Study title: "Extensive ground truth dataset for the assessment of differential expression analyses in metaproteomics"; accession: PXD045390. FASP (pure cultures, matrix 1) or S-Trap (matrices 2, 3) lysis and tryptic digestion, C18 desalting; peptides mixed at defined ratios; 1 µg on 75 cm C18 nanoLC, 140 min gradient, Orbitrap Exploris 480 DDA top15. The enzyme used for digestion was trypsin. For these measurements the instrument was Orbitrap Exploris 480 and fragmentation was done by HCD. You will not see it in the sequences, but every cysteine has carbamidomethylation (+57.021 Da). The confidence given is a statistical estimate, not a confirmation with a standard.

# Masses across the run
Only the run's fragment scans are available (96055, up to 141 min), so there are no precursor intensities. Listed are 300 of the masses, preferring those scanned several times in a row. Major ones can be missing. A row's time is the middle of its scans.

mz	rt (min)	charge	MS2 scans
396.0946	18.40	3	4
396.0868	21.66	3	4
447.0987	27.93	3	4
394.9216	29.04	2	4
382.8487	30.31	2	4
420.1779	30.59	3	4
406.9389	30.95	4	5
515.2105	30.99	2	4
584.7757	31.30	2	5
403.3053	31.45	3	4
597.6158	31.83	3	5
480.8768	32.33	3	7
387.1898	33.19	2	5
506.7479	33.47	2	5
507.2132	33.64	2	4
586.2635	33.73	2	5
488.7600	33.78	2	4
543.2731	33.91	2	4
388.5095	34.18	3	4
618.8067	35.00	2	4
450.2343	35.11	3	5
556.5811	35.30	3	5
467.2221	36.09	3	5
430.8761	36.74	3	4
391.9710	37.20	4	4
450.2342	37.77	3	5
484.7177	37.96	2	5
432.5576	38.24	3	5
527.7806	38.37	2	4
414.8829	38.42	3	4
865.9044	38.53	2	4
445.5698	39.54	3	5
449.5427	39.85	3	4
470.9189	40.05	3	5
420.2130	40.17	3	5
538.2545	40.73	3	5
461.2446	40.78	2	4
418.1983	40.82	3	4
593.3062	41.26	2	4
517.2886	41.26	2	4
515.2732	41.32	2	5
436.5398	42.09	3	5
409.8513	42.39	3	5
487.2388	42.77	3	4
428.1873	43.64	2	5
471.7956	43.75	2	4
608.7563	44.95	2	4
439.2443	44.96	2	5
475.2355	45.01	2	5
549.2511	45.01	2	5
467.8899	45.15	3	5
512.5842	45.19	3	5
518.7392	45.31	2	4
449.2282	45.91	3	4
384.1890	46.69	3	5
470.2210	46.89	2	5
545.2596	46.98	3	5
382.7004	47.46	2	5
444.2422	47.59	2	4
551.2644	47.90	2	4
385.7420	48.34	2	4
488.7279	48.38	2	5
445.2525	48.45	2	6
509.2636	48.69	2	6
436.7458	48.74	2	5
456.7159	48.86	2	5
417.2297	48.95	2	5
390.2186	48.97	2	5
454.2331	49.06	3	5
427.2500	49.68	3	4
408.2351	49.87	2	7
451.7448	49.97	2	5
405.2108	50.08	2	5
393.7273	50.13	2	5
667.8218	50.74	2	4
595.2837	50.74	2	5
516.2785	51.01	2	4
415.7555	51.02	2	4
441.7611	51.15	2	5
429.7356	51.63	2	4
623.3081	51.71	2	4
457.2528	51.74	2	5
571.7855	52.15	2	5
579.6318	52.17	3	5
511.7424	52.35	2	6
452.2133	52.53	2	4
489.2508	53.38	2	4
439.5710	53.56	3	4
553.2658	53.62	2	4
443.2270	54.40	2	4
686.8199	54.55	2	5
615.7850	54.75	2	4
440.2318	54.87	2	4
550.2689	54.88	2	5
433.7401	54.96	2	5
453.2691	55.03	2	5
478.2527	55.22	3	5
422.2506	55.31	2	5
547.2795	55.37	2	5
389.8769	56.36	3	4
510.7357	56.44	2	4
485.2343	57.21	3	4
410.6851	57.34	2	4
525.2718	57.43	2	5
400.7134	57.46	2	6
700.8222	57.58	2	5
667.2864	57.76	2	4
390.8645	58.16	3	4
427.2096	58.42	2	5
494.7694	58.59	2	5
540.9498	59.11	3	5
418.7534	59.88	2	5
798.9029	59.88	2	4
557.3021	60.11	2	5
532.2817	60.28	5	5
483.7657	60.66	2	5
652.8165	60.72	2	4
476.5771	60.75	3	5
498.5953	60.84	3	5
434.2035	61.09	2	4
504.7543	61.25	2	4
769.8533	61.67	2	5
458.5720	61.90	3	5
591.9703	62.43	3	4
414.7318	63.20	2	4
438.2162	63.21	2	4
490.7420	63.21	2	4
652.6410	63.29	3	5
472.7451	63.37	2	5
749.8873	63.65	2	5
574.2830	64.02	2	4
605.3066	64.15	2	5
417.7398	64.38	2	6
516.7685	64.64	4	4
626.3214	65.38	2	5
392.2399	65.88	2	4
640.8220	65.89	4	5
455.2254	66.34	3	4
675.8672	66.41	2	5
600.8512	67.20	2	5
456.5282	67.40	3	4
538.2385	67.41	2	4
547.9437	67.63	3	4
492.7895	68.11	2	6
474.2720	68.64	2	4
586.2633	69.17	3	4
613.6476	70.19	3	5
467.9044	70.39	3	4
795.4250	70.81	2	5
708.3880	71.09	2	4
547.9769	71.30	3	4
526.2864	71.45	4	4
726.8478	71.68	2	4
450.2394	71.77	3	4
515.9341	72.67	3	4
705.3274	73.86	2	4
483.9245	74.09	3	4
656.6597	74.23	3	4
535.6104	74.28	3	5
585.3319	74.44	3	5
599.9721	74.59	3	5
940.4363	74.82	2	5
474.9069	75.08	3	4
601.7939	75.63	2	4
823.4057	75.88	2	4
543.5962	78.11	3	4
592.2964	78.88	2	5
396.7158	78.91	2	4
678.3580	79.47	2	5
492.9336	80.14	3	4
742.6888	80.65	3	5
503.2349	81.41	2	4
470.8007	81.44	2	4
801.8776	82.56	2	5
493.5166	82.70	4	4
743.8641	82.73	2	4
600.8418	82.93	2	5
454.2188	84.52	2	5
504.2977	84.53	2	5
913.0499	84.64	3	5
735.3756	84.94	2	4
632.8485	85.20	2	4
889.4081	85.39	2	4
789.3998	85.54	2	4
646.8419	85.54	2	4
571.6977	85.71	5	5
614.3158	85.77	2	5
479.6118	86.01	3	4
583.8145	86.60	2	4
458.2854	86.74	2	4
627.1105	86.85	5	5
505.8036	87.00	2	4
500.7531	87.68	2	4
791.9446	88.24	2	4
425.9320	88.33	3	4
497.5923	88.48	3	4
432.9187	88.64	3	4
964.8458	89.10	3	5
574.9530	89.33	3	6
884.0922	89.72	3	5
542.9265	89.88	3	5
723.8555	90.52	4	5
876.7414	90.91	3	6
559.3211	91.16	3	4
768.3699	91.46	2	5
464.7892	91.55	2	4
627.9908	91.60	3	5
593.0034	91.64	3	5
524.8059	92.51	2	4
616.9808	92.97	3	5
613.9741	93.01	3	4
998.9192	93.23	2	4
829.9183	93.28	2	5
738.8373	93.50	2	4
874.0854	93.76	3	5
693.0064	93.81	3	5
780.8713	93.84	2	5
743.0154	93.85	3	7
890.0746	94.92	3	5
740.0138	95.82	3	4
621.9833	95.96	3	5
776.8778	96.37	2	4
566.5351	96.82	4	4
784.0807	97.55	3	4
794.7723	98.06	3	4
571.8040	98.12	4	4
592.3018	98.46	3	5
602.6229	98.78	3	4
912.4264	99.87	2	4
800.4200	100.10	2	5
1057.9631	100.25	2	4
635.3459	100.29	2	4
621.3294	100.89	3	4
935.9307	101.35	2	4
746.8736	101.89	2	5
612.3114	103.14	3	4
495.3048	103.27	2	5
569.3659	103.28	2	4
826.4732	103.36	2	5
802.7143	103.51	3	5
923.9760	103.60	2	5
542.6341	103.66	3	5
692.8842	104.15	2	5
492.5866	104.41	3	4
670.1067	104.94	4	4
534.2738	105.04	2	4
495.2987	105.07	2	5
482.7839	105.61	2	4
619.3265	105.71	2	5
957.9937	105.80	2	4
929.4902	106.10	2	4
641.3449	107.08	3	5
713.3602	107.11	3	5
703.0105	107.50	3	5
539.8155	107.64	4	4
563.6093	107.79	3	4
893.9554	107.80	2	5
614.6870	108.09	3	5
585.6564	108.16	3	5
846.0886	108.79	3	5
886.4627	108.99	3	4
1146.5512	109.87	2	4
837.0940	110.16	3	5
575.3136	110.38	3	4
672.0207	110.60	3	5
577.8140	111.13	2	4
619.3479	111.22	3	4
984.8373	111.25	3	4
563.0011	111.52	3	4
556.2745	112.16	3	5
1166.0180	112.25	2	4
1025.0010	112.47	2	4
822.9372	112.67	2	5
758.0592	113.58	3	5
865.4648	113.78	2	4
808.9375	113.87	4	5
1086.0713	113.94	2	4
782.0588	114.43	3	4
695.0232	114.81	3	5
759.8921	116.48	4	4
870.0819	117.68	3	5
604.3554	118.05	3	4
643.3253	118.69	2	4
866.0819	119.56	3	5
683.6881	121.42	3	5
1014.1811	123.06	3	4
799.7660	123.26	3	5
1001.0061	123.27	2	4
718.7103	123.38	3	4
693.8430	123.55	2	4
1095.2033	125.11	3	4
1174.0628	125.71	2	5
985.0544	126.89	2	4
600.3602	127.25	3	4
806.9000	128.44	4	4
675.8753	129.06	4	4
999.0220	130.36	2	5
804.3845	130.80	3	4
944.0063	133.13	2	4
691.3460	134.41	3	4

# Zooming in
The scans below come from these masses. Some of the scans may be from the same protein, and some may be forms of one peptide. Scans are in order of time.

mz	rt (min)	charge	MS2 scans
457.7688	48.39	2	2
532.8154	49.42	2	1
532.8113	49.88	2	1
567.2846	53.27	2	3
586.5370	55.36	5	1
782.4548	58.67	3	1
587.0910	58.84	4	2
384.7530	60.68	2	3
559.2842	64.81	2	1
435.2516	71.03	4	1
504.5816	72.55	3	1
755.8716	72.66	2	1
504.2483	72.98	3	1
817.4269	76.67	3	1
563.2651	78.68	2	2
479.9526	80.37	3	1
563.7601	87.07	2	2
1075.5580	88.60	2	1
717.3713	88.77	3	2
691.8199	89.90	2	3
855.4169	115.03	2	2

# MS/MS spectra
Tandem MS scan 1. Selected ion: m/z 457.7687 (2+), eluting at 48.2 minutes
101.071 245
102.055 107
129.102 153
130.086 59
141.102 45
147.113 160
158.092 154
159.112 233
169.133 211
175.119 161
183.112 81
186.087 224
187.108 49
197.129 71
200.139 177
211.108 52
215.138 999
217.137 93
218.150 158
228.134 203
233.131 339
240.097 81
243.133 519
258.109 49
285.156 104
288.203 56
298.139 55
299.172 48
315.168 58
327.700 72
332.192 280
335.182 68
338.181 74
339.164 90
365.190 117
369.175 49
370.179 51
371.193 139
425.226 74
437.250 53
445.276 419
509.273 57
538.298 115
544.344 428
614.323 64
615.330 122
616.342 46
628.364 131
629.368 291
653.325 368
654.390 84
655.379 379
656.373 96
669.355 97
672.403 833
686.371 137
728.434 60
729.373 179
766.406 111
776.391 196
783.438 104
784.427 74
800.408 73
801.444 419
Marked peaks: 215.138 a2, 672.403 y6, 243.133 b2, 544.344 y5, 801.444 y7, 445.276 y4, 655.379 y6-NH3, 332.192 y3, 101.071 immonium Q, 186.087 NA internal, 228.134 QV internal, 200.139 y2-H2O, 147.113 y1, 218.150 y2, 158.092 NA-CO internal, 129.102 y1-H2O, 371.193 b3, 102.055 immonium E, 783.438 y7-H2O, 240.097 EQ-H2O internal, 130.086 y1-NH3, 315.168 y3-NH3, 258.109 EQ internal, 299.172 LNA internal
Suggested sequence: LEQVLNAK
Probability: 99%
Other candidates: -
From: 5' DNA nuclease (E0H31_19620, A0A8G2MP67, Rhizobium leguminosarum)
Apparently also in the isolation window: M(ox)IDTVYR, charge 2, m/z 457.23; its peaks: 175.119 y1, 338.181 y2, 437.250 y3, 538.298 y4, 653.325 y5, 766.406 y6

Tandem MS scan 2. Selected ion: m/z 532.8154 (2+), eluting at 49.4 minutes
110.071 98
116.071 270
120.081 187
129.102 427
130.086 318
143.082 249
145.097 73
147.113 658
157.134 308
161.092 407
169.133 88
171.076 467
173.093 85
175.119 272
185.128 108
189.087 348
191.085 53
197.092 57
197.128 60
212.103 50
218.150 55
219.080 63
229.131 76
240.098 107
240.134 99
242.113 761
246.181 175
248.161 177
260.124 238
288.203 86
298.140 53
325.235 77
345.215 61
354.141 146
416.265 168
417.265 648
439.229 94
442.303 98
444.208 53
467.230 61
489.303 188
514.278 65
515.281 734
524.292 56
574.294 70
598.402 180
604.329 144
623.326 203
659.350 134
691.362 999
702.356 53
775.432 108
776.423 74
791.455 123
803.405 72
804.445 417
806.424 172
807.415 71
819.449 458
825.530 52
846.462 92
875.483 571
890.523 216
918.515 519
Marked peaks: 147.113 y1, 918.515 b8, 819.449 b7, 129.102 y1-H2O, 130.086 y1-NH3, 890.523 a8, 623.326 b5, 598.402 y5, 246.181 y2, 354.141 b3, 791.455 a7, 240.098 b2, 442.303 y4, 825.530 y7, 212.103 a2
Suggested sequence: (pyro)-QQNIRPVVK
Probability: 99%
Other candidates: -
From: a variant or close relative of 5' DNA nuclease (E0H31_19620, A0A8G2MP67, Rhizobium leguminosarum)
Apparently also in the isolation window: STAISDAGITK, charge 2, m/z 532.29; its peaks: 189.087 b2, 248.161 y2, 260.124 b3, 489.303 y5, 604.329 y6, 691.362 y7, 804.445 y8, 875.483 y9

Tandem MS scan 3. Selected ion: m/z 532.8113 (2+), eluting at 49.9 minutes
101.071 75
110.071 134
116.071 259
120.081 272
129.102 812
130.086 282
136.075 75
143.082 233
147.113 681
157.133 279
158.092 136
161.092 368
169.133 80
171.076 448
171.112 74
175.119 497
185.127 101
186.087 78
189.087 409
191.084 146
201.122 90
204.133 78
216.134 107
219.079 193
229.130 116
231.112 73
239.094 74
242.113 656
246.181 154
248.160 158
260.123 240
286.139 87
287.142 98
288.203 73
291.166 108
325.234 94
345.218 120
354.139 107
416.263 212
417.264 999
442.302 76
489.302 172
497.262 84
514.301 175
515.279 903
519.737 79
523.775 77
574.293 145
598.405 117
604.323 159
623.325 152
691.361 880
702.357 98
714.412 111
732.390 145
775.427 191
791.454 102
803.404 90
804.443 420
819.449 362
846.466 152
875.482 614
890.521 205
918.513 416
The same precursor as scan 2 and at about the same time. Recurring here: that scan's b3, b5, b7, b8, y1, y2, y4 and y5.
Marked peaks: 129.102 y1-H2O, 147.113 y1, 918.513 b8, 819.449 b7, 130.086 y1-NH3, 890.521 a8, 246.181 y2, 623.325 b5, 598.405 y5, 354.139 b3, 791.454 a7, 442.302 y4, 101.071 immonium Q
Suggested sequence: (pyro)-QQNIRPVVK
Probability: 99%
Other candidates: -
From: a variant or close relative of 5' DNA nuclease (E0H31_19620, A0A8G2MP67, Rhizobium leguminosarum)
Apparently also in the isolation window: STAISDAGITK, charge 2, m/z 532.29; its peaks: 189.087 b2, 248.160 y2, 260.123 b3, 489.302 y5, 691.361 y7, 804.443 y8, 875.482 y9

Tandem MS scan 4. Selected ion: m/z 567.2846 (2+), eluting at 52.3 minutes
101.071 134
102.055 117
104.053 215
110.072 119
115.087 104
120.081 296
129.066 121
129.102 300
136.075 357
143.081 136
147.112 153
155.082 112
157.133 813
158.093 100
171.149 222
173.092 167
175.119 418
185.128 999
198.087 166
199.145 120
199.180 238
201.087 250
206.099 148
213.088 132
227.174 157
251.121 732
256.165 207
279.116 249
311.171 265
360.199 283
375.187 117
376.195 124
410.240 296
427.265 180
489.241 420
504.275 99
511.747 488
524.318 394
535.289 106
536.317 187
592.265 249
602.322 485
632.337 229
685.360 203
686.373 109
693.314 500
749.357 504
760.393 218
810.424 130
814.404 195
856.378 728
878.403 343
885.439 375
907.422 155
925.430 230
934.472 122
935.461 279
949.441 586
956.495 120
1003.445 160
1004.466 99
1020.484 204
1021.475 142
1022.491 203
Marked peaks: 185.128 b2, 157.133 a2, 949.441 y8, 749.357 y6, 602.322 y5, 489.241 y4, 175.119 y1, 885.439 y8-CH4SO, 878.403 y7, 360.199 y3, 104.053 immonium M, 256.165 b3, 1020.484 y9, 685.360 y6-CH4SO, 814.404 y7-CH4SO, 1003.445 y9-NH3, 102.055 immonium E, 375.187 y6^2, 535.289 precursor-CH4SO^2, 158.093 y1-NH3
Suggested sequence: LAAEM(ox)LENAR
Probability: 99%
Other candidates: -
From: 5' DNA nuclease (E0H31_19620, A0A8G2MP67, Rhizobium leguminosarum)

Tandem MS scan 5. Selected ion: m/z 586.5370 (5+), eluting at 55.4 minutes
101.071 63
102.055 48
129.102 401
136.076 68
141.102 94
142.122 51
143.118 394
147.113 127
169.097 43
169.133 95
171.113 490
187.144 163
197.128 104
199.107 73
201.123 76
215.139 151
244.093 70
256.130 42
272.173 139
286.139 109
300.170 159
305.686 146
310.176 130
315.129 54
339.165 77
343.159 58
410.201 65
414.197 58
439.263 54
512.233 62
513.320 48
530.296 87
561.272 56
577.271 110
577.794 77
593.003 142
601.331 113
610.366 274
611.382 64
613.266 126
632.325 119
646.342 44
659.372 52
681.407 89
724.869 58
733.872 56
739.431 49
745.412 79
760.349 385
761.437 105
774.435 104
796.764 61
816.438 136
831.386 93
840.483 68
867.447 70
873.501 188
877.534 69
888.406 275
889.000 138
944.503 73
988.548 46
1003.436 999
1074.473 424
Marked peaks: 129.102 y1-H2O, 187.144 a2, 215.139 b2, 593.003 y18^3, 889.000 y18^2, 310.176 y9^3, 147.113 y1, 601.331 y6, 761.437 y15^2, 197.128 b2-H2O, 201.123 y2-NH3, 101.071 immonium Q, 102.055 immonium E
Suggested sequence: LTVVKPVSEPTPASPAKPVTQAKPASQAK with an M+1 precursor
Probability: 75%
Other candidates: -
From: 5' DNA nuclease (E0H31_19620, A0A8G2MP67, Rhizobium leguminosarum), if the peptide is right

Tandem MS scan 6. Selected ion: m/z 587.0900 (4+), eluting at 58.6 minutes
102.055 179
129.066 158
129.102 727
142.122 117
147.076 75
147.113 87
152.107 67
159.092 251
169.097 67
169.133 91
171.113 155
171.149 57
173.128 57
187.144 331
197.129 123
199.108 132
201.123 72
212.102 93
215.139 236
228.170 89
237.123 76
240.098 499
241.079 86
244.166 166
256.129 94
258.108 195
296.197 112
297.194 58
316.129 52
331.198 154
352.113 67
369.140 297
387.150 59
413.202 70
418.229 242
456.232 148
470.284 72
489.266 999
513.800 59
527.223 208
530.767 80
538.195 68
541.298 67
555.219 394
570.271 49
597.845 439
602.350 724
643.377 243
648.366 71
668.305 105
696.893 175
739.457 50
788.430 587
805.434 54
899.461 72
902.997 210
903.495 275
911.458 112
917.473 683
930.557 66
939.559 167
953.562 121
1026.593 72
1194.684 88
Marked peaks: 129.102 y1-H2O, 597.845 y12^2, 187.144 a2, 903.495 y18^2+i, 643.377 y6, 215.139 b2, 902.997 y18^2, 102.055 immonium E, 696.893 y14^2, 939.559 y9, 197.129 b2-H2O, 953.562 b9, 296.197 b3-H2O, 256.129 PAS internal, 1194.684 y12, 147.113 y1, 201.123 y2-NH3, 1026.593 y10, 470.284 y9^2, 648.366 y13^2, 413.202 PVSE internal, 513.800 y10^2, 297.194 PAK internal
Suggested sequence: LTVVKPVSEPTPASPAKPVTQAK
Probability: 90%
Other candidates: -
From: 5' DNA nuclease (E0H31_19620, A0A8G2MP67, Rhizobium leguminosarum)

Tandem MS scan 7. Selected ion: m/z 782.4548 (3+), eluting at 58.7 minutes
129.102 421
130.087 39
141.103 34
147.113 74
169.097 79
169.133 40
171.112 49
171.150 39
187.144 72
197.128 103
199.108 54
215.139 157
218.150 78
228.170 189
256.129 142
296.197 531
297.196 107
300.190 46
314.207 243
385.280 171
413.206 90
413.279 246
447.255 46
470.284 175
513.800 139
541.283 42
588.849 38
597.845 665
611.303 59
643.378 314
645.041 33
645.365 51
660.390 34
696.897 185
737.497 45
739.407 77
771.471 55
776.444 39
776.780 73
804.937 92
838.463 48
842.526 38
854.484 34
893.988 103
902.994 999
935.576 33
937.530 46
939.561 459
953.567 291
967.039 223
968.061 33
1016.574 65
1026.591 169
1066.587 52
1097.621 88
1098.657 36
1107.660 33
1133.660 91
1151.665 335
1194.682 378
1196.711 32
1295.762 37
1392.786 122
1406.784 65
The same neutral mass as scan 6, in a different charge state and at about the same time. The peaks in common include scan 6's y9, y9^2, y10, y10^2, y12, y12^2, y14^2 and y18^2.
Marked peaks: 902.994 y18^2, 597.845 y12^2, 296.197 b3-H2O, 939.561 y9, 129.102 y1-H2O, 1194.682 y12, 1151.665 b11, 643.378 y6, 953.567 b9, 413.279 b4, 314.207 b3, 967.039 y19^2, 228.170 VK internal, 696.897 y14^2, 470.284 y9^2, 385.280 a4, 1026.591 y10, 215.139 b2, 256.129 PAS internal, 513.800 y10^2, 1392.786 y14, 197.128 b2-H2O, 893.988 y18-H2O^2, 804.937 y16^2, 1133.660 b11-H2O, 1097.621 y11, 169.097 PA internal, 218.150 y2, 147.113 y1, 776.780 precursor-NH3^3, 187.144 a2, 1016.574 y20^2, 1406.784 b14, 611.303 PVSEPT internal, 771.471 y7, 199.108 PT internal, 171.112 PT-CO internal, 447.255 y4, 300.190 TVV internal, 737.497 b7, 776.444 precursor-H2O^3, 130.087 y1-NH3, 141.103 PA-CO internal
Suggested sequence: LTVVKPVSEPTPASPAKPVTQAK
Probability: 99%
Other candidates: -
From: 5' DNA nuclease (E0H31_19620, A0A8G2MP67, Rhizobium leguminosarum)

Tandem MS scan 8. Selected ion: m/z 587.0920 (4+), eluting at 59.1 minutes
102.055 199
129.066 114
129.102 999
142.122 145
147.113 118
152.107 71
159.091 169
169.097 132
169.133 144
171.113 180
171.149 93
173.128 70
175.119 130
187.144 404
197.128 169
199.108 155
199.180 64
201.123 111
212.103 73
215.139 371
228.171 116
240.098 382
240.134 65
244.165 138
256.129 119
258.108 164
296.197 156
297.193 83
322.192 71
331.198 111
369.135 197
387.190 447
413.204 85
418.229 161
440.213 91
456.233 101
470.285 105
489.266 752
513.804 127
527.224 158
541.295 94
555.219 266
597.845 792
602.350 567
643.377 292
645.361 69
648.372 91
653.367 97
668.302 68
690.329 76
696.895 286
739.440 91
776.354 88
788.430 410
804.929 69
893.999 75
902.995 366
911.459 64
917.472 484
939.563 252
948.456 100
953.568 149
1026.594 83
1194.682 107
The same neutral mass as scan 7, at another charge and at about the same time. Shared peaks include scan 7's y9^2, y10, y10^2, y12, y12^2, y14^2, y16^2 and y18^2.
Marked peaks: 129.102 y1-H2O, 597.845 y12^2, 187.144 a2, 215.139 b2, 902.995 y18^2, 643.377 y6, 696.895 y14^2, 939.563 y9, 102.055 immonium E, 197.128 b2-H2O, 296.197 b3-H2O, 953.568 b9, 513.804 y10^2, 256.129 PAS internal, 147.113 y1, 201.123 y2-NH3, 1194.682 y12, 470.285 y9^2, 648.372 y13^2, 413.204 PVSE internal, 297.193 PAK internal, 1026.594 y10, 322.192 y6^2, 804.929 y16^2
Suggested sequence: LTVVKPVSEPTPASPAKPVTQAK
Probability: 90%
Other candidates: -
From: 5' DNA nuclease (E0H31_19620, A0A8G2MP67, Rhizobium leguminosarum)

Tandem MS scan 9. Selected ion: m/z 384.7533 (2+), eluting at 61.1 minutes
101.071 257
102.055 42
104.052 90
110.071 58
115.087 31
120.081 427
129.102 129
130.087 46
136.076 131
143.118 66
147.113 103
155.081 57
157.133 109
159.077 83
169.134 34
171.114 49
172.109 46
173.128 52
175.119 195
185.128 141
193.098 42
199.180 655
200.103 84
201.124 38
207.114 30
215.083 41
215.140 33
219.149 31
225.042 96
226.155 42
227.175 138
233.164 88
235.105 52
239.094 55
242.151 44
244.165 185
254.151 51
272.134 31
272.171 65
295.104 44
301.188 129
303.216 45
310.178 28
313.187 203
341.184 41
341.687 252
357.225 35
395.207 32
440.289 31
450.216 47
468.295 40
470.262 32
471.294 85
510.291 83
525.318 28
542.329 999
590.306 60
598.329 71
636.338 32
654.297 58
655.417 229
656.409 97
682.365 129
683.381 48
Marked peaks: 542.329 y6, 199.180 a2, 655.417 y7, 244.165 y2, 227.175 b2, 129.102 y1-H2O, 301.188 y3, 147.113 y1, 471.294 y5, 130.087 y1-NH3, 242.151 IAG internal, 226.155 y2-H2O
Suggested sequence: LIAGIGPK
Probability: 99%
Other candidates: -
From: 5' DNA nuclease (E0H31_19620, A0A8G2MP67, Rhizobium leguminosarum)

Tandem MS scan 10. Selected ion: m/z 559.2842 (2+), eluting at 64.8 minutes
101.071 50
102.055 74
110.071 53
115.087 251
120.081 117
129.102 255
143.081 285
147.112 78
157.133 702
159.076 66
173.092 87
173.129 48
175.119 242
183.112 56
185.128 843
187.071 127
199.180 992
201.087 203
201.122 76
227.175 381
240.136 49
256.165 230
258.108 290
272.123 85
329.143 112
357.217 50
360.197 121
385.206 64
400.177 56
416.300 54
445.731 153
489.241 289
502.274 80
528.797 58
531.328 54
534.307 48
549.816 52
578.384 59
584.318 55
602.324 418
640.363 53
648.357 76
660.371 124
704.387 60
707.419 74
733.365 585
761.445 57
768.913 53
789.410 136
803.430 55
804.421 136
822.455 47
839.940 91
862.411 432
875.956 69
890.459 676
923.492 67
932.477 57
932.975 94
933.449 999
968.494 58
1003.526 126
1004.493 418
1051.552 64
Compared with scan 4, the neutral mass is about 16.00 Da lighter. Recurring here: scan 4's b2, b3, y1, y3, y4 and y5. Shifted by that mass: that scan's y6 to 733.365, y7 to 862.411, y8 to 933.449.
Marked peaks: 933.449 y8, 185.128 b2, 157.133 a2, 733.365 y6, 862.411 y7, 602.324 y5, 489.241 y4, 143.081 AA internal, 115.087 AA-CO internal, 175.119 y1, 256.165 b3, 201.087 AE internal, 360.197 y3, 173.092 AE-CO internal, 272.123 AAE internal, 102.055 immonium E, 385.206 b4, 584.318 y5-H2O
Suggested sequence: LAAEMLENAR
Probability: 99%
Other candidates: -
From: 5' DNA nuclease (E0H31_19620, A0A8G2MP67, Rhizobium leguminosarum)

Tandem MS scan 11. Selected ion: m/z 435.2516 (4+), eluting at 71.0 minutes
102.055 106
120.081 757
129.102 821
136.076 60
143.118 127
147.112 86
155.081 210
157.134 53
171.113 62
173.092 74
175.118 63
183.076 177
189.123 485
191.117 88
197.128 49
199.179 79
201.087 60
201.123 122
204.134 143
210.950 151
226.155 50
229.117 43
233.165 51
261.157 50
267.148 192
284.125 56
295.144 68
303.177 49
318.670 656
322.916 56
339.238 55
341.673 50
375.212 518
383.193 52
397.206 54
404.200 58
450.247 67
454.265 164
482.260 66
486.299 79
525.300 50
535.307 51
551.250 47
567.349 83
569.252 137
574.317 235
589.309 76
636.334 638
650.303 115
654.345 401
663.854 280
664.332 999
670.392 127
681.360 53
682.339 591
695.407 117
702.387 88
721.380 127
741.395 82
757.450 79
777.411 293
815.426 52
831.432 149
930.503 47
Marked peaks: 129.102 y1-H2O, 663.854 y12^2, 831.432 y7, 204.134 y2, 143.118 a2, 695.407 b7, 102.055 immonium E, 702.387 y6, 147.112 y1, 589.309 y5, 171.113 b2, 930.503 y8
Suggested sequence: LGLKPGELVELNRDGK
Probability: 90%
Other candidates: -
From: Aldoketomutase (RL0508, Q1MM02, Rhizobium johnstonii)

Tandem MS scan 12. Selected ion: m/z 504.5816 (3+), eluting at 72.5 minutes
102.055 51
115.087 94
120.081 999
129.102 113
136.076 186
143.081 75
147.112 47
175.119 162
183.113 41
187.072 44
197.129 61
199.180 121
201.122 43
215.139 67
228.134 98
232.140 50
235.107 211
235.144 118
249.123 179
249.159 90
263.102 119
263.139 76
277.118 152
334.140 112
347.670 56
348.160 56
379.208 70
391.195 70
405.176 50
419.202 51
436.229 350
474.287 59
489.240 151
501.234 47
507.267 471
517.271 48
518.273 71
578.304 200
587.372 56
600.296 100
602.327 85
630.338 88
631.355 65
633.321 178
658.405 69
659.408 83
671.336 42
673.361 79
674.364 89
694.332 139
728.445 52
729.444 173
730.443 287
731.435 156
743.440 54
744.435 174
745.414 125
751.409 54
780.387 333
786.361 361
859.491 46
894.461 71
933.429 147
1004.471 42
Marked peaks: 120.081 immonium F, 507.267 y5, 786.361 b7, 436.229 y4, 578.304 y6, 175.119 y1, 933.429 b8, 334.140 ADF internal, 600.296 b5, 379.208 y3, 102.055 immonium E, 419.202 y4-NH3, 405.176 ADFA internal, 232.140 y2, 501.234 b4, 1004.471 b9, 671.336 b6
Suggested sequence: KNEEVADFAAGFGR with an M+1 precursor
Probability: 99%
Other candidates: -
From: 5' DNA nuclease (E0H31_19620, A0A8G2MP67, Rhizobium leguminosarum)

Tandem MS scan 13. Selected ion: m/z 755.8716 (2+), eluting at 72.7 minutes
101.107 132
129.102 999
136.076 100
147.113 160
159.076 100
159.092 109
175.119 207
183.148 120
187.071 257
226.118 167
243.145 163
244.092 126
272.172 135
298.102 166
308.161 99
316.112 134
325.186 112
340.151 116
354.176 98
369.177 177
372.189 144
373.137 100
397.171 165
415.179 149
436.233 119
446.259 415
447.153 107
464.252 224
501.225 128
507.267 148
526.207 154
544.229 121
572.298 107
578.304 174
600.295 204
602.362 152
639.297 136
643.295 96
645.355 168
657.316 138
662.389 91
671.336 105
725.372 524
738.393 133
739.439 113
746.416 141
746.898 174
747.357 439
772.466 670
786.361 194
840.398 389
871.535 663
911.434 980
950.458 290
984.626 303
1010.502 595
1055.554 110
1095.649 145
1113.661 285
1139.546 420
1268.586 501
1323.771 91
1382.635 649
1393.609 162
Marked peaks: 911.434 y9, 1382.635 y13, 1010.502 y10, 725.372 y7, 1268.586 y12, 747.357 precursor-NH3^2, 1139.546 y11, 840.398 y8, 187.071 AD internal, 175.119 y1, 600.295 b5, 786.361 b7, 578.304 y6, 226.118 b2-NH3, 243.145 b2, 415.179 EVAD internal, 507.267 y5, 372.189 b3, 101.107 a1, 501.225 b4, 244.092 NE internal, 436.233 y4, 671.336 b6, 373.137 NEE internal, 159.076 AD-CO internal, 354.176 b3-H2O
Suggested sequence: KNEEVADFAAGFGR
Probability: 99%
Other candidates: -
From: 5' DNA nuclease (E0H31_19620, A0A8G2MP67, Rhizobium leguminosarum)

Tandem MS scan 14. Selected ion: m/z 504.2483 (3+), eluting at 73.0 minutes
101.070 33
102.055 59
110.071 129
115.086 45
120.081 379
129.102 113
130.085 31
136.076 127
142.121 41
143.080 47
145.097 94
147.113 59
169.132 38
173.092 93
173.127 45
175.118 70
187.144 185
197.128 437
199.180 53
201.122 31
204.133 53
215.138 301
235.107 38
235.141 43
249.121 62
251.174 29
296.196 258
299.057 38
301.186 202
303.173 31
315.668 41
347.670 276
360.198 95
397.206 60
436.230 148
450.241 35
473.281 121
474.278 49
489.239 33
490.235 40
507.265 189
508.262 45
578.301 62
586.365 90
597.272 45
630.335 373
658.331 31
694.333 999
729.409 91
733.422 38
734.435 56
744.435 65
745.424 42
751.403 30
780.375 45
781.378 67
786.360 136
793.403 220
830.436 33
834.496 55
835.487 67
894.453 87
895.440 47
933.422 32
Same neutral mass as scan 13, in a different charge state and at about the same time. Shared peaks include scan 13's b7, y1, y4, y5 and y6.
Marked peaks: 120.081 immonium F, 507.265 y5, 436.230 y4, 786.360 b7, 175.118 y1, 578.301 y6, 102.055 immonium E, 490.235 y5-NH3, 933.422 b8
Suggested sequence: KNEEVADFAAGFGR
Probability: 90%
Other candidates: -
From: 5' DNA nuclease (E0H31_19620, A0A8G2MP67, Rhizobium leguminosarum)
Apparently also in the isolation window: FEAAILNAR, charge 2, m/z 502.78; its peaks: 360.198 y3, 473.281 y4, 586.365 y5, 830.436 b8

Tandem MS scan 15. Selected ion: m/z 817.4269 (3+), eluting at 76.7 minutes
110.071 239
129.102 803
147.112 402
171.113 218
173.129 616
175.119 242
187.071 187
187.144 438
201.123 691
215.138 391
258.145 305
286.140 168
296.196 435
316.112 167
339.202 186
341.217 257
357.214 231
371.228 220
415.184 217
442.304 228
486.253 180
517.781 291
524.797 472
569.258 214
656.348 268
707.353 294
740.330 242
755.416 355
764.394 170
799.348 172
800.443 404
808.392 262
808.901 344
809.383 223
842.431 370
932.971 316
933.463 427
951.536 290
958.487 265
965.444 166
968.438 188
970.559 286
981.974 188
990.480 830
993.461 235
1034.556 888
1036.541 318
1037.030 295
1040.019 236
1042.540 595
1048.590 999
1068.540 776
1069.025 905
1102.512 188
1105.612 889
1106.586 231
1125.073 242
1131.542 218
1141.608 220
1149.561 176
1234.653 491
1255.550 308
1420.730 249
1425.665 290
Marked peaks: none made
Suggested sequence: not identified
Seems to contain ions of: TLGEEGPPVVNVNGPR, charge 2, m/z 817.93; its peaks: 175.119 y1, 215.138 b2, 656.348 y6, 755.416 y7, 951.536 y9, 1048.590 y10, 1105.612 y11, 1234.653 y12

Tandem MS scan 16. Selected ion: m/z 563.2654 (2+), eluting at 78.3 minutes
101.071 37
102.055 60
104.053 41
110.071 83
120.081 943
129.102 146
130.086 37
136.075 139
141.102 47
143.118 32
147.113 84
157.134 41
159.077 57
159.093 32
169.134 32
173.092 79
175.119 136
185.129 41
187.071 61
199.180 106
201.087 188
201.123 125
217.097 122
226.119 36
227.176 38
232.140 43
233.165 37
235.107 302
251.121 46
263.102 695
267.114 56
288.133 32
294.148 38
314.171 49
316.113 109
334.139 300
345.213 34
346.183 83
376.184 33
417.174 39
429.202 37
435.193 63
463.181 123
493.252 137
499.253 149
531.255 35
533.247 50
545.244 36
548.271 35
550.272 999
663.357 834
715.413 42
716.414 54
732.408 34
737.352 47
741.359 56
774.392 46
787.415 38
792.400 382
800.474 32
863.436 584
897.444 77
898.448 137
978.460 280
Marked peaks: 550.272 y5, 120.081 immonium F, 663.357 y6, 263.102 b2, 863.436 y8, 792.400 y7, 235.107 a2, 334.139 b3, 978.460 y9, 201.087 AE internal, 493.252 y4, 175.119 y1, 463.181 b4, 316.113 DAE internal, 346.183 y3, 173.092 AE-CO internal, 187.071 DA internal, 102.055 immonium E, 159.077 DA-CO internal, 533.247 y5-NH3, 314.171 AEL internal, 774.392 y7-H2O, 232.140 y2
Suggested sequence: FDAELGFNGR
Probability: 90%
Other candidates: -
From: a variant or close relative of 5' DNA nuclease (E0H31_19620, A0A8G2MP67, Rhizobium leguminosarum)

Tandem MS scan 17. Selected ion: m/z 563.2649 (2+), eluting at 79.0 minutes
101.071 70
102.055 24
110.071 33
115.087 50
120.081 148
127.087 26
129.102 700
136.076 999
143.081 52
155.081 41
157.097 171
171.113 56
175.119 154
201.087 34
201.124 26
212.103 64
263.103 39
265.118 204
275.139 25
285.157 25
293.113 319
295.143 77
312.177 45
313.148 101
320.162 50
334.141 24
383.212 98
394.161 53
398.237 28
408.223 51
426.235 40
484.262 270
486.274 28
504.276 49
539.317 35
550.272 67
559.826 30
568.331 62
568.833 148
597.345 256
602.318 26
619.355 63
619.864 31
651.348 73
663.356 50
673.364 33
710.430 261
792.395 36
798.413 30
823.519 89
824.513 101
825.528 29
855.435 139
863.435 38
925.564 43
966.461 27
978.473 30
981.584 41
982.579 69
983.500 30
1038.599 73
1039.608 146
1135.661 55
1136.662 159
The same precursor as scan 16. Shared peaks include scan 16's b2, b3, y1, y5, y6, y7, y8 and y9.
Marked peaks: 175.119 y1, 120.081 immonium F, 550.272 y5, 663.356 y6, 263.103 b2, 863.435 y8, 792.395 y7, 978.473 y9, 102.055 immonium E, 334.141 b3
Suggested sequence: FDAELGFNGR
Probability: 90%
Other candidates: -
From: a variant or close relative of 5' DNA nuclease (E0H31_19620, A0A8G2MP67, Rhizobium leguminosarum)
Apparently also in the isolation window: GVYETPGGTILLTAHR, charge 3, m/z 562.30; its peaks: 157.097 b2, 312.177 y2, 320.162 b3, 383.212 y3, 484.262 y4, 597.345 y5, 710.430 y6, 823.519 y7, 981.584 y9, 1038.599 y10, 1135.661 y11

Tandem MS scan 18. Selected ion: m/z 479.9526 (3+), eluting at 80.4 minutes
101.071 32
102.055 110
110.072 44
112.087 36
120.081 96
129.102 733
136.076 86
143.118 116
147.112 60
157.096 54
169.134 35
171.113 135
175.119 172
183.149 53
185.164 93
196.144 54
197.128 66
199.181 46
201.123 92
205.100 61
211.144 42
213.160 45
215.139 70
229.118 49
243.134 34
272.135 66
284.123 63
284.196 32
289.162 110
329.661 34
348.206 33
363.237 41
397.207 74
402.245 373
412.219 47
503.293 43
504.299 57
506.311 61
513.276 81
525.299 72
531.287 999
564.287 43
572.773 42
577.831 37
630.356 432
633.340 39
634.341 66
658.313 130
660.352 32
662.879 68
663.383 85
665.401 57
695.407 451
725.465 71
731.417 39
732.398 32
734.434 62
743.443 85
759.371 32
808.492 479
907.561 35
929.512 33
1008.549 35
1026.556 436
Relative to scan 11, this peptide measures about 300.14 Da lighter. The peaks in common include that scan's b2 and b7. Shifted by that mass: that scan's y5 to 289.162 (y2 here), y6 to 402.245 (y3 here), y7 to 531.287 (y4 here), y8 to 630.356 (y5 here).
Marked peaks: 531.287 y4, 808.492 b8, 695.407 b7, 1026.556 y9, 630.356 y5, 402.245 y3, 175.119 y1, 171.113 b2, 143.118 a2, 102.055 immonium E, 289.162 y2, 185.164 LV-CO internal, 201.123 VE-CO internal, 743.443 y6, 663.383 y12^2+i, 513.276 y4-H2O, 397.207 PGEL internal, 215.139 EL-CO internal, 662.879 y12^2, 272.135 y2-NH3, 284.123 PGE internal, 229.118 VE internal, 412.219 KPGE internal, 213.160 LV internal, 577.831 y10^2, 112.087 immonium R-NH3, 1008.549 y9-H2O, 907.561 b9, 243.134 EL internal, 929.512 y8, 348.206 b7^2, 284.196 b3
Suggested sequence: LGLKPGELVELNR
Probability: 99%
Other candidates: -
From: Aldoketomutase (RL0508, Q1MM02, Rhizobium johnstonii)

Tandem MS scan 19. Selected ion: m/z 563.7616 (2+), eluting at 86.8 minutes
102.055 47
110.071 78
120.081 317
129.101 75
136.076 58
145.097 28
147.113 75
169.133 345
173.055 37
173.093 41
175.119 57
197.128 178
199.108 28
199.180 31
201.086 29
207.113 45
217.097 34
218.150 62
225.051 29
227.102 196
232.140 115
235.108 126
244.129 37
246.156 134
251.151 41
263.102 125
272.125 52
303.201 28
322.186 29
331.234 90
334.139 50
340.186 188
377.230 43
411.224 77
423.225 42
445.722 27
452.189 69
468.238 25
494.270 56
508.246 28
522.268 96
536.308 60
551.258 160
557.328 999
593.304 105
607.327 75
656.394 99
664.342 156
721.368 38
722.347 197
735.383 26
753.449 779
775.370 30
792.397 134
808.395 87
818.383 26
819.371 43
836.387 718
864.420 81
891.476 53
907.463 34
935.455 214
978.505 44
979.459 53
Relative to scan 16, this peptide measures about 0.99 Da heavier. Shared peaks include scan 16's b2, b3, y1 and y2. Moved by the same mass: scan 16's y5 to 551.258, y6 to 664.342, y8 to 864.420, y9 to 979.459.
Marked peaks: 120.081 immonium F, 551.258 y5, 664.342 y6, 235.108 a2, 263.102 b2, 232.140 y2, 864.420 y8, 175.119 y1, 979.459 y9, 334.139 b3, 102.055 immonium E, 775.370 y7-H2O
Suggested sequence: FDAELGFN(deam)GR
Probability: 85%
Other candidates: -
From: a variant or close relative of 5' DNA nuclease (E0H31_19620, A0A8G2MP67, Rhizobium leguminosarum)

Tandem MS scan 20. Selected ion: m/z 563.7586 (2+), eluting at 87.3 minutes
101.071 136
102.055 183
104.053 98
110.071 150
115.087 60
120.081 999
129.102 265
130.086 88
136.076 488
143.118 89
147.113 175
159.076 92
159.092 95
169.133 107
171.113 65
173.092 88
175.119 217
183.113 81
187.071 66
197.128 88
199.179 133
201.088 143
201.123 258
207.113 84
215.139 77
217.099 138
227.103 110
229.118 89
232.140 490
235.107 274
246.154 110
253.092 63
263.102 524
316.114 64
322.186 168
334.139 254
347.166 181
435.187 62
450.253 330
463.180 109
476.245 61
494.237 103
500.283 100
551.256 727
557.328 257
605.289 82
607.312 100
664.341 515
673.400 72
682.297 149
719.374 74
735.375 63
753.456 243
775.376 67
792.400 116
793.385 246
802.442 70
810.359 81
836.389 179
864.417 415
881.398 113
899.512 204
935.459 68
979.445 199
Same precursor as scan 19 and at about the same time. Shared peaks include that scan's b2, b3, y1, y2, y5, y6, y8 and y9.
Marked peaks: 120.081 immonium F, 551.256 y5, 263.102 b2, 664.341 y6, 232.140 y2, 864.417 y8, 235.107 a2, 334.139 b3, 793.385 y7, 175.119 y1, 979.445 y9, 102.055 immonium E, 347.166 y3, 201.088 AE internal, 463.180 b4, 494.237 y4, 159.076 DA-CO internal, 143.118 LG-CO internal, 173.092 AE-CO internal, 775.376 y7-H2O, 187.071 DA internal, 171.113 LG internal, 316.114 DAE internal, 435.187 a4
Suggested sequence: FDAELGFN(deam)GR
Probability: 99%
Other candidates: -
From: a variant or close relative of 5' DNA nuclease (E0H31_19620, A0A8G2MP67, Rhizobium leguminosarum)

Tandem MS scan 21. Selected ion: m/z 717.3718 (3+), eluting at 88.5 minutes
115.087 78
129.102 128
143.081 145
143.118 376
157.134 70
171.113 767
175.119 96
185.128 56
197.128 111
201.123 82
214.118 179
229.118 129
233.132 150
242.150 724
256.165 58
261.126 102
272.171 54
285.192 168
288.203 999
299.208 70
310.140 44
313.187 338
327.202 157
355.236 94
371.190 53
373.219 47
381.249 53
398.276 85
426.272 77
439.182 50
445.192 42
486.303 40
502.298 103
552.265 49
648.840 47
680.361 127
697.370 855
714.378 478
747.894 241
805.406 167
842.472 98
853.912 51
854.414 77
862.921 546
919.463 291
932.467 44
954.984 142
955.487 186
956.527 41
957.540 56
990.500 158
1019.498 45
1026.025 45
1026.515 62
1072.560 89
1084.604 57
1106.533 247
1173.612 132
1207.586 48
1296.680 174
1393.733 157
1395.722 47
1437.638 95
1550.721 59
Marked peaks: 288.203 y2, 697.370 y12^2, 171.113 b2, 242.150 b3, 862.921 y15^2, 714.378 y6, 143.118 a2, 313.187 b4, 919.463 y16^2, 747.894 y13^2, 955.487 y17^2+i, 214.118 AAA internal, 1296.680 y11, 285.192 a4, 805.406 y14^2, 990.500 y18^2, 1393.733 y12, 327.202 AAAL internal, 143.081 AA internal, 954.984 y17^2, 229.118 LD internal, 680.361 PPDELK internal, 502.298 y4, 842.472 y7, 175.119 y1, 398.276 a5, 201.123 LD-CO internal, 115.087 AA-CO internal, 426.272 b5, 854.414 y15-H2O^2+i, 157.134 AL-CO internal, 256.165 AAL internal, 1084.604 y9, 185.128 AL internal, 371.190 AALD internal, 853.912 y15-H2O^2, 439.182 PPDE internal, 552.265 PPDEL internal, 648.840 y11^2, 1026.025 y19^2, 310.140 PPD internal, 445.192 LDDT internal
Suggested sequence: VAAALDDTPPDELKPDVDIR
Probability: 99%
Other candidates: -
From: 5' DNA nuclease (E0H31_19620, A0A8G2MP67, Rhizobium leguminosarum)
Apparently also in the isolation window: M(ox)LTDGSDLVLTPR, charge 2, m/z 717.37; its peaks: 261.126 b2, 272.171 y2, 373.219 y3, 486.303 y4, 957.540 y9, 1072.560 y10, 1173.612 y11

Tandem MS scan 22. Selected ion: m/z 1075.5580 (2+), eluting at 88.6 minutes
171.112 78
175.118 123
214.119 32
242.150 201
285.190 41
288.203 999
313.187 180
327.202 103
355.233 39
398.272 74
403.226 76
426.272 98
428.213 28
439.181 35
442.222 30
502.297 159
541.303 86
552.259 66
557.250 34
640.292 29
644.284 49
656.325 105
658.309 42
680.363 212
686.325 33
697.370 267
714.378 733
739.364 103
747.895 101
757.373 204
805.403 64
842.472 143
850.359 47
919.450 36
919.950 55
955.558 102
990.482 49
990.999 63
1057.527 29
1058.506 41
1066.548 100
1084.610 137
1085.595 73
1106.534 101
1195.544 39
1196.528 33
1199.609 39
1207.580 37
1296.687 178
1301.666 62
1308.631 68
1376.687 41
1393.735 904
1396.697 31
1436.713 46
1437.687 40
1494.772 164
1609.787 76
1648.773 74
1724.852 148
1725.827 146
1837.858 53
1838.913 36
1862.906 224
Same neutral mass as scan 21, in a different charge state and at about the same time. The peaks in common include that scan's y9, y11, y12, y12^2, y13^2, y14^2, y16^2 and y18^2.
Marked peaks: 288.203 y2, 1393.735 y12, 714.378 y6, 697.370 y12^2, 1862.906 b18, 680.363 PPDELK internal, 757.373 b8, 242.150 b3, 313.187 b4, 1296.687 y11, 1494.772 y13, 502.297 y4, 1724.852 y15, 842.472 y7, 1084.610 y9, 175.118 y1, 656.325 b7, 739.364 b8-H2O, 327.202 AAAL internal, 955.558 y8, 747.895 y13^2, 1066.548 precursor-H2O^2, 426.272 b5, 541.303 b6, 171.112 b2, 403.226 y3, 1609.787 y14, 1308.631 b13, 805.403 y14^2, 919.950 y16^2+i, 990.482 y18^2, 1436.713 b14, 1376.687 y12-NH3, 285.190 a4, 1199.609 y10, 1195.544 b12, 919.450 y16^2, 439.181 PPDE internal, 214.119 AAA internal
Suggested sequence: VAAALDDTPPDELKPDVDIR
Probability: 99%
Other candidates: -
From: 5' DNA nuclease (E0H31_19620, A0A8G2MP67, Rhizobium leguminosarum)

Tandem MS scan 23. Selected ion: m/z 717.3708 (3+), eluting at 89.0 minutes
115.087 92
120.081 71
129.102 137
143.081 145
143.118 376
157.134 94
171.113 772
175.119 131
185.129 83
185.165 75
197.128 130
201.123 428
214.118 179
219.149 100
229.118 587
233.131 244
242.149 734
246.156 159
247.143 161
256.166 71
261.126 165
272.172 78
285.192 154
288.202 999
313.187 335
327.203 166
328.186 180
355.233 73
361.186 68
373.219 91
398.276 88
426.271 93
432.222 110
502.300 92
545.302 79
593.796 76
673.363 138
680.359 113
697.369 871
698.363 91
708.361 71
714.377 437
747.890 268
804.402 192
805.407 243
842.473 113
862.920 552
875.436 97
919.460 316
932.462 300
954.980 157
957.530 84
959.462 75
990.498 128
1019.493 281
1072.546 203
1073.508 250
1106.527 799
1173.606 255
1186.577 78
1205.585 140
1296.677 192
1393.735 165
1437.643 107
Same precursor as scan 21 and at about the same time. Recurring here: scan 21's y12, y12^2, y13^2, y14^2, y15^2, y16^2, y17^2 and y18^2.
Marked peaks: 288.202 y2, 697.369 y12^2, 171.113 b2, 242.149 b3, 229.118 LD internal, 862.920 y15^2, 714.377 y6, 201.123 LD-CO internal, 143.118 a2, 313.187 b4, 919.460 y16^2, 747.890 y13^2, 805.407 y14^2, 1296.677 y11, 328.186 VDI internal, 214.118 AAA internal, 327.203 AAAL internal, 1393.735 y12, 954.980 y17^2, 285.192 a4, 143.081 AA internal, 175.119 y1, 990.498 y18^2, 680.359 PPDELK internal, 842.473 y7, 157.134 AL-CO internal, 426.271 b5, 502.300 y4, 115.087 AA-CO internal, 398.276 a5, 185.129 AL internal, 256.166 AAL internal
Suggested sequence: VAAALDDTPPDELKPDVDIR
Probability: 99%
Other candidates: -
From: 5' DNA nuclease (E0H31_19620, A0A8G2MP67, Rhizobium leguminosarum)

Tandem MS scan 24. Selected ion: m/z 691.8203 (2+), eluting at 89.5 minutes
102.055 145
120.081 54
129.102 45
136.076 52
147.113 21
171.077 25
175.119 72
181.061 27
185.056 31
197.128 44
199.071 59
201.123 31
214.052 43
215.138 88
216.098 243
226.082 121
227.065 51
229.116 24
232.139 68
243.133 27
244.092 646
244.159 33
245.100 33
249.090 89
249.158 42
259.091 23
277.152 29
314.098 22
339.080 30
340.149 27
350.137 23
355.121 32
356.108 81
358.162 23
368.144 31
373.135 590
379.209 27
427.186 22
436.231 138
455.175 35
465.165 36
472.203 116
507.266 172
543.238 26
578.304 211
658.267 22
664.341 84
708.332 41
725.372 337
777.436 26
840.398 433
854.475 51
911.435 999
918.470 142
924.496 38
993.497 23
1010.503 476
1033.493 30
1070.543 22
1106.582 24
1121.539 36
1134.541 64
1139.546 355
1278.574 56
Relative to scan 14, this peptide measures about 128.10 Da lighter. Shared peaks include that scan's y1, y4, y5 and y6. Shifted by that mass: scan 14's b7 to 658.267 (b6 here).
Marked peaks: 911.435 y9, 244.092 b2, 373.135 b3, 1010.503 y10, 840.398 y8, 1139.546 y11, 725.372 y7, 216.098 a2, 578.304 y6, 507.266 y5, 102.055 immonium E, 436.231 y4, 226.082 b2-H2O, 472.203 b4, 356.108 b3-NH3, 175.119 y1, 232.139 y2, 120.081 immonium F, 227.065 b2-NH3, 1121.539 y11-H2O, 455.175 b4-NH3, 355.121 b3-H2O, 201.123 EV-CO internal, 379.209 y3, 340.149 EEV-H2O internal, 543.238 b5, 229.116 EV internal, 358.162 EEV internal, 259.091 EE internal, 658.267 b6
Suggested sequence: NEEVADFAAGFGR
Probability: 99%
Other candidates: -
From: 5' DNA nuclease (E0H31_19620, A0A8G2MP67, Rhizobium leguminosarum)

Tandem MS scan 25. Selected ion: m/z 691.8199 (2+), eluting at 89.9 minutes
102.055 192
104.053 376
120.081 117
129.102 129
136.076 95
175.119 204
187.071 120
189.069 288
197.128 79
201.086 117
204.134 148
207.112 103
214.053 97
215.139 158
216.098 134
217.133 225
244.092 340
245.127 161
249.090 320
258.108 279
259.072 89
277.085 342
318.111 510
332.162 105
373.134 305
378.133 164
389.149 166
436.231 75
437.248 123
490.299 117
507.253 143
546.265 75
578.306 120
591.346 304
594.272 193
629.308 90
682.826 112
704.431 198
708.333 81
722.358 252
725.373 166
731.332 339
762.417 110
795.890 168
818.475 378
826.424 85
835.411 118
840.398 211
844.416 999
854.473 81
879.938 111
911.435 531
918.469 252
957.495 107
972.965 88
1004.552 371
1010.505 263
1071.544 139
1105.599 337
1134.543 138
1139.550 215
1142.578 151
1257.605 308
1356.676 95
Same precursor as scan 24 and at about the same time. Shared peaks include that scan's y1, y4, y6, y7, y8, y9, y10 and y11.
Marked peaks: 911.435 y9, 244.092 b2, 373.134 b3, 1010.505 y10, 1139.550 y11, 840.398 y8, 175.119 y1, 102.055 immonium E, 725.373 y7, 216.098 a2, 578.306 y6, 120.081 immonium F, 436.231 y4
Suggested sequence: NEEVADFAAGFGR
Probability: 99%
Other candidates: -
From: 5' DNA nuclease (E0H31_19620, A0A8G2MP67, Rhizobium leguminosarum)

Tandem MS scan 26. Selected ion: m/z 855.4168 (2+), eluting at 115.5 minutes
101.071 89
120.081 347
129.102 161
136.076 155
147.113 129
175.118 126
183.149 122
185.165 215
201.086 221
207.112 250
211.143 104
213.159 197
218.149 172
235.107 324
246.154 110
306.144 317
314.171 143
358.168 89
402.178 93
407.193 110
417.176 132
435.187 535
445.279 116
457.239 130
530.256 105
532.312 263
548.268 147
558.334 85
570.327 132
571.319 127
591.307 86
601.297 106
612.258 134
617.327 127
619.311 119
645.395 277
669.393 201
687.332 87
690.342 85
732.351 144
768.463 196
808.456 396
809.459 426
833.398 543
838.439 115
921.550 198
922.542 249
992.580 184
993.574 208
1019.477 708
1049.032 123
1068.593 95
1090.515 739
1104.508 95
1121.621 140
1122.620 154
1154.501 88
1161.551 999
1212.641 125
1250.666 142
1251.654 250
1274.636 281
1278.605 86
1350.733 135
Marked peaks: 1161.551 y10, 1090.515 y9, 1019.477 y8, 833.398 y7, 435.187 b4, 120.081 immonium F, 235.107 b2, 306.144 b3, 1274.636 y11, 207.112 a2, 201.086 AE internal, 548.268 b5, 732.351 y6, 314.171 AEI internal, 417.176 b4-H2O, 617.327 y5, 175.118 y1, 619.311 b6, 407.193 a4, 246.154 y2, 601.297 b6-H2O, 530.256 b5-H2O, 690.342 b7
Suggested sequence: SFAEIAAWTDEEIAR with an M+1 precursor
Probability: 99%
Other candidates: -
From: 5' DNA nuclease (E0H31_19620, A0A8G2MP67, Rhizobium leguminosarum)

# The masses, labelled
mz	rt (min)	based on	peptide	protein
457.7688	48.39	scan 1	LEQVLNAK	5' DNA nuclease (A0A8G2MP67)
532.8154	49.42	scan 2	(pyro)-QQNIRPVVK	a variant or close relative of 5' DNA nuclease (A0A8G2MP67)
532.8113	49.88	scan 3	(pyro)-QQNIRPVVK	a variant or close relative of 5' DNA nuclease (A0A8G2MP67)
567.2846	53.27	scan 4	LAAEM(ox)LENAR	5' DNA nuclease (A0A8G2MP67)
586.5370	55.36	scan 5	LTVVKPVSEPTPASPAKPVTQAKPASQAK with an M+1 precursor (uncertain)	5' DNA nuclease (A0A8G2MP67), if the peptide is right
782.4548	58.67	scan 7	LTVVKPVSEPTPASPAKPVTQAK	5' DNA nuclease (A0A8G2MP67)
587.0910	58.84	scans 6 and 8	LTVVKPVSEPTPASPAKPVTQAK	5' DNA nuclease (A0A8G2MP67)
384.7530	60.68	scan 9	LIAGIGPK	5' DNA nuclease (A0A8G2MP67)
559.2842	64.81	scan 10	LAAEMLENAR	5' DNA nuclease (A0A8G2MP67)
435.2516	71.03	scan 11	LGLKPGELVELNRDGK	Aldoketomutase (Q1MM02)
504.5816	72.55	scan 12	KNEEVADFAAGFGR with an M+1 precursor	5' DNA nuclease (A0A8G2MP67)
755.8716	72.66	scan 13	KNEEVADFAAGFGR	5' DNA nuclease (A0A8G2MP67)
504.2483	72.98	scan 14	KNEEVADFAAGFGR	5' DNA nuclease (A0A8G2MP67)
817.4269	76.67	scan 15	not assigned	-
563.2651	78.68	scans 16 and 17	FDAELGFNGR	a variant or close relative of 5' DNA nuclease (A0A8G2MP67)
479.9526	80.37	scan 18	LGLKPGELVELNR	Aldoketomutase (Q1MM02)
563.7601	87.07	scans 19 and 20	FDAELGFN(deam)GR	a variant or close relative of 5' DNA nuclease (A0A8G2MP67)
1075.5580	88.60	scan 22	VAAALDDTPPDELKPDVDIR	5' DNA nuclease (A0A8G2MP67)
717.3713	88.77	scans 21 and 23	VAAALDDTPPDELKPDVDIR	5' DNA nuclease (A0A8G2MP67)
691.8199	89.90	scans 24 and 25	NEEVADFAAGFGR	5' DNA nuclease (A0A8G2MP67)
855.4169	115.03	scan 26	SFAEIAAWTDEEIAR with an M+1 precursor	5' DNA nuclease (A0A8G2MP67)

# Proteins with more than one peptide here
- Scans 1, 2, 3, 4, 6, 7, 8, 9, 10, 12, 13, 14, 16, 17, 19, 20, 21, 22, 23, 24, 25 and 26: 10 peptides of 5' DNA nuclease (E0H31_19620, A0A8G2MP67, Rhizobium leguminosarum) or of its close relatives. Scan 5 may belong here too.
- Scans 11 and 18: 2 peptides of Aldoketomutase (RL0508, Q1MM02, Rhizobium johnstonii). These scans cover residues 90-105 of its 131 residues.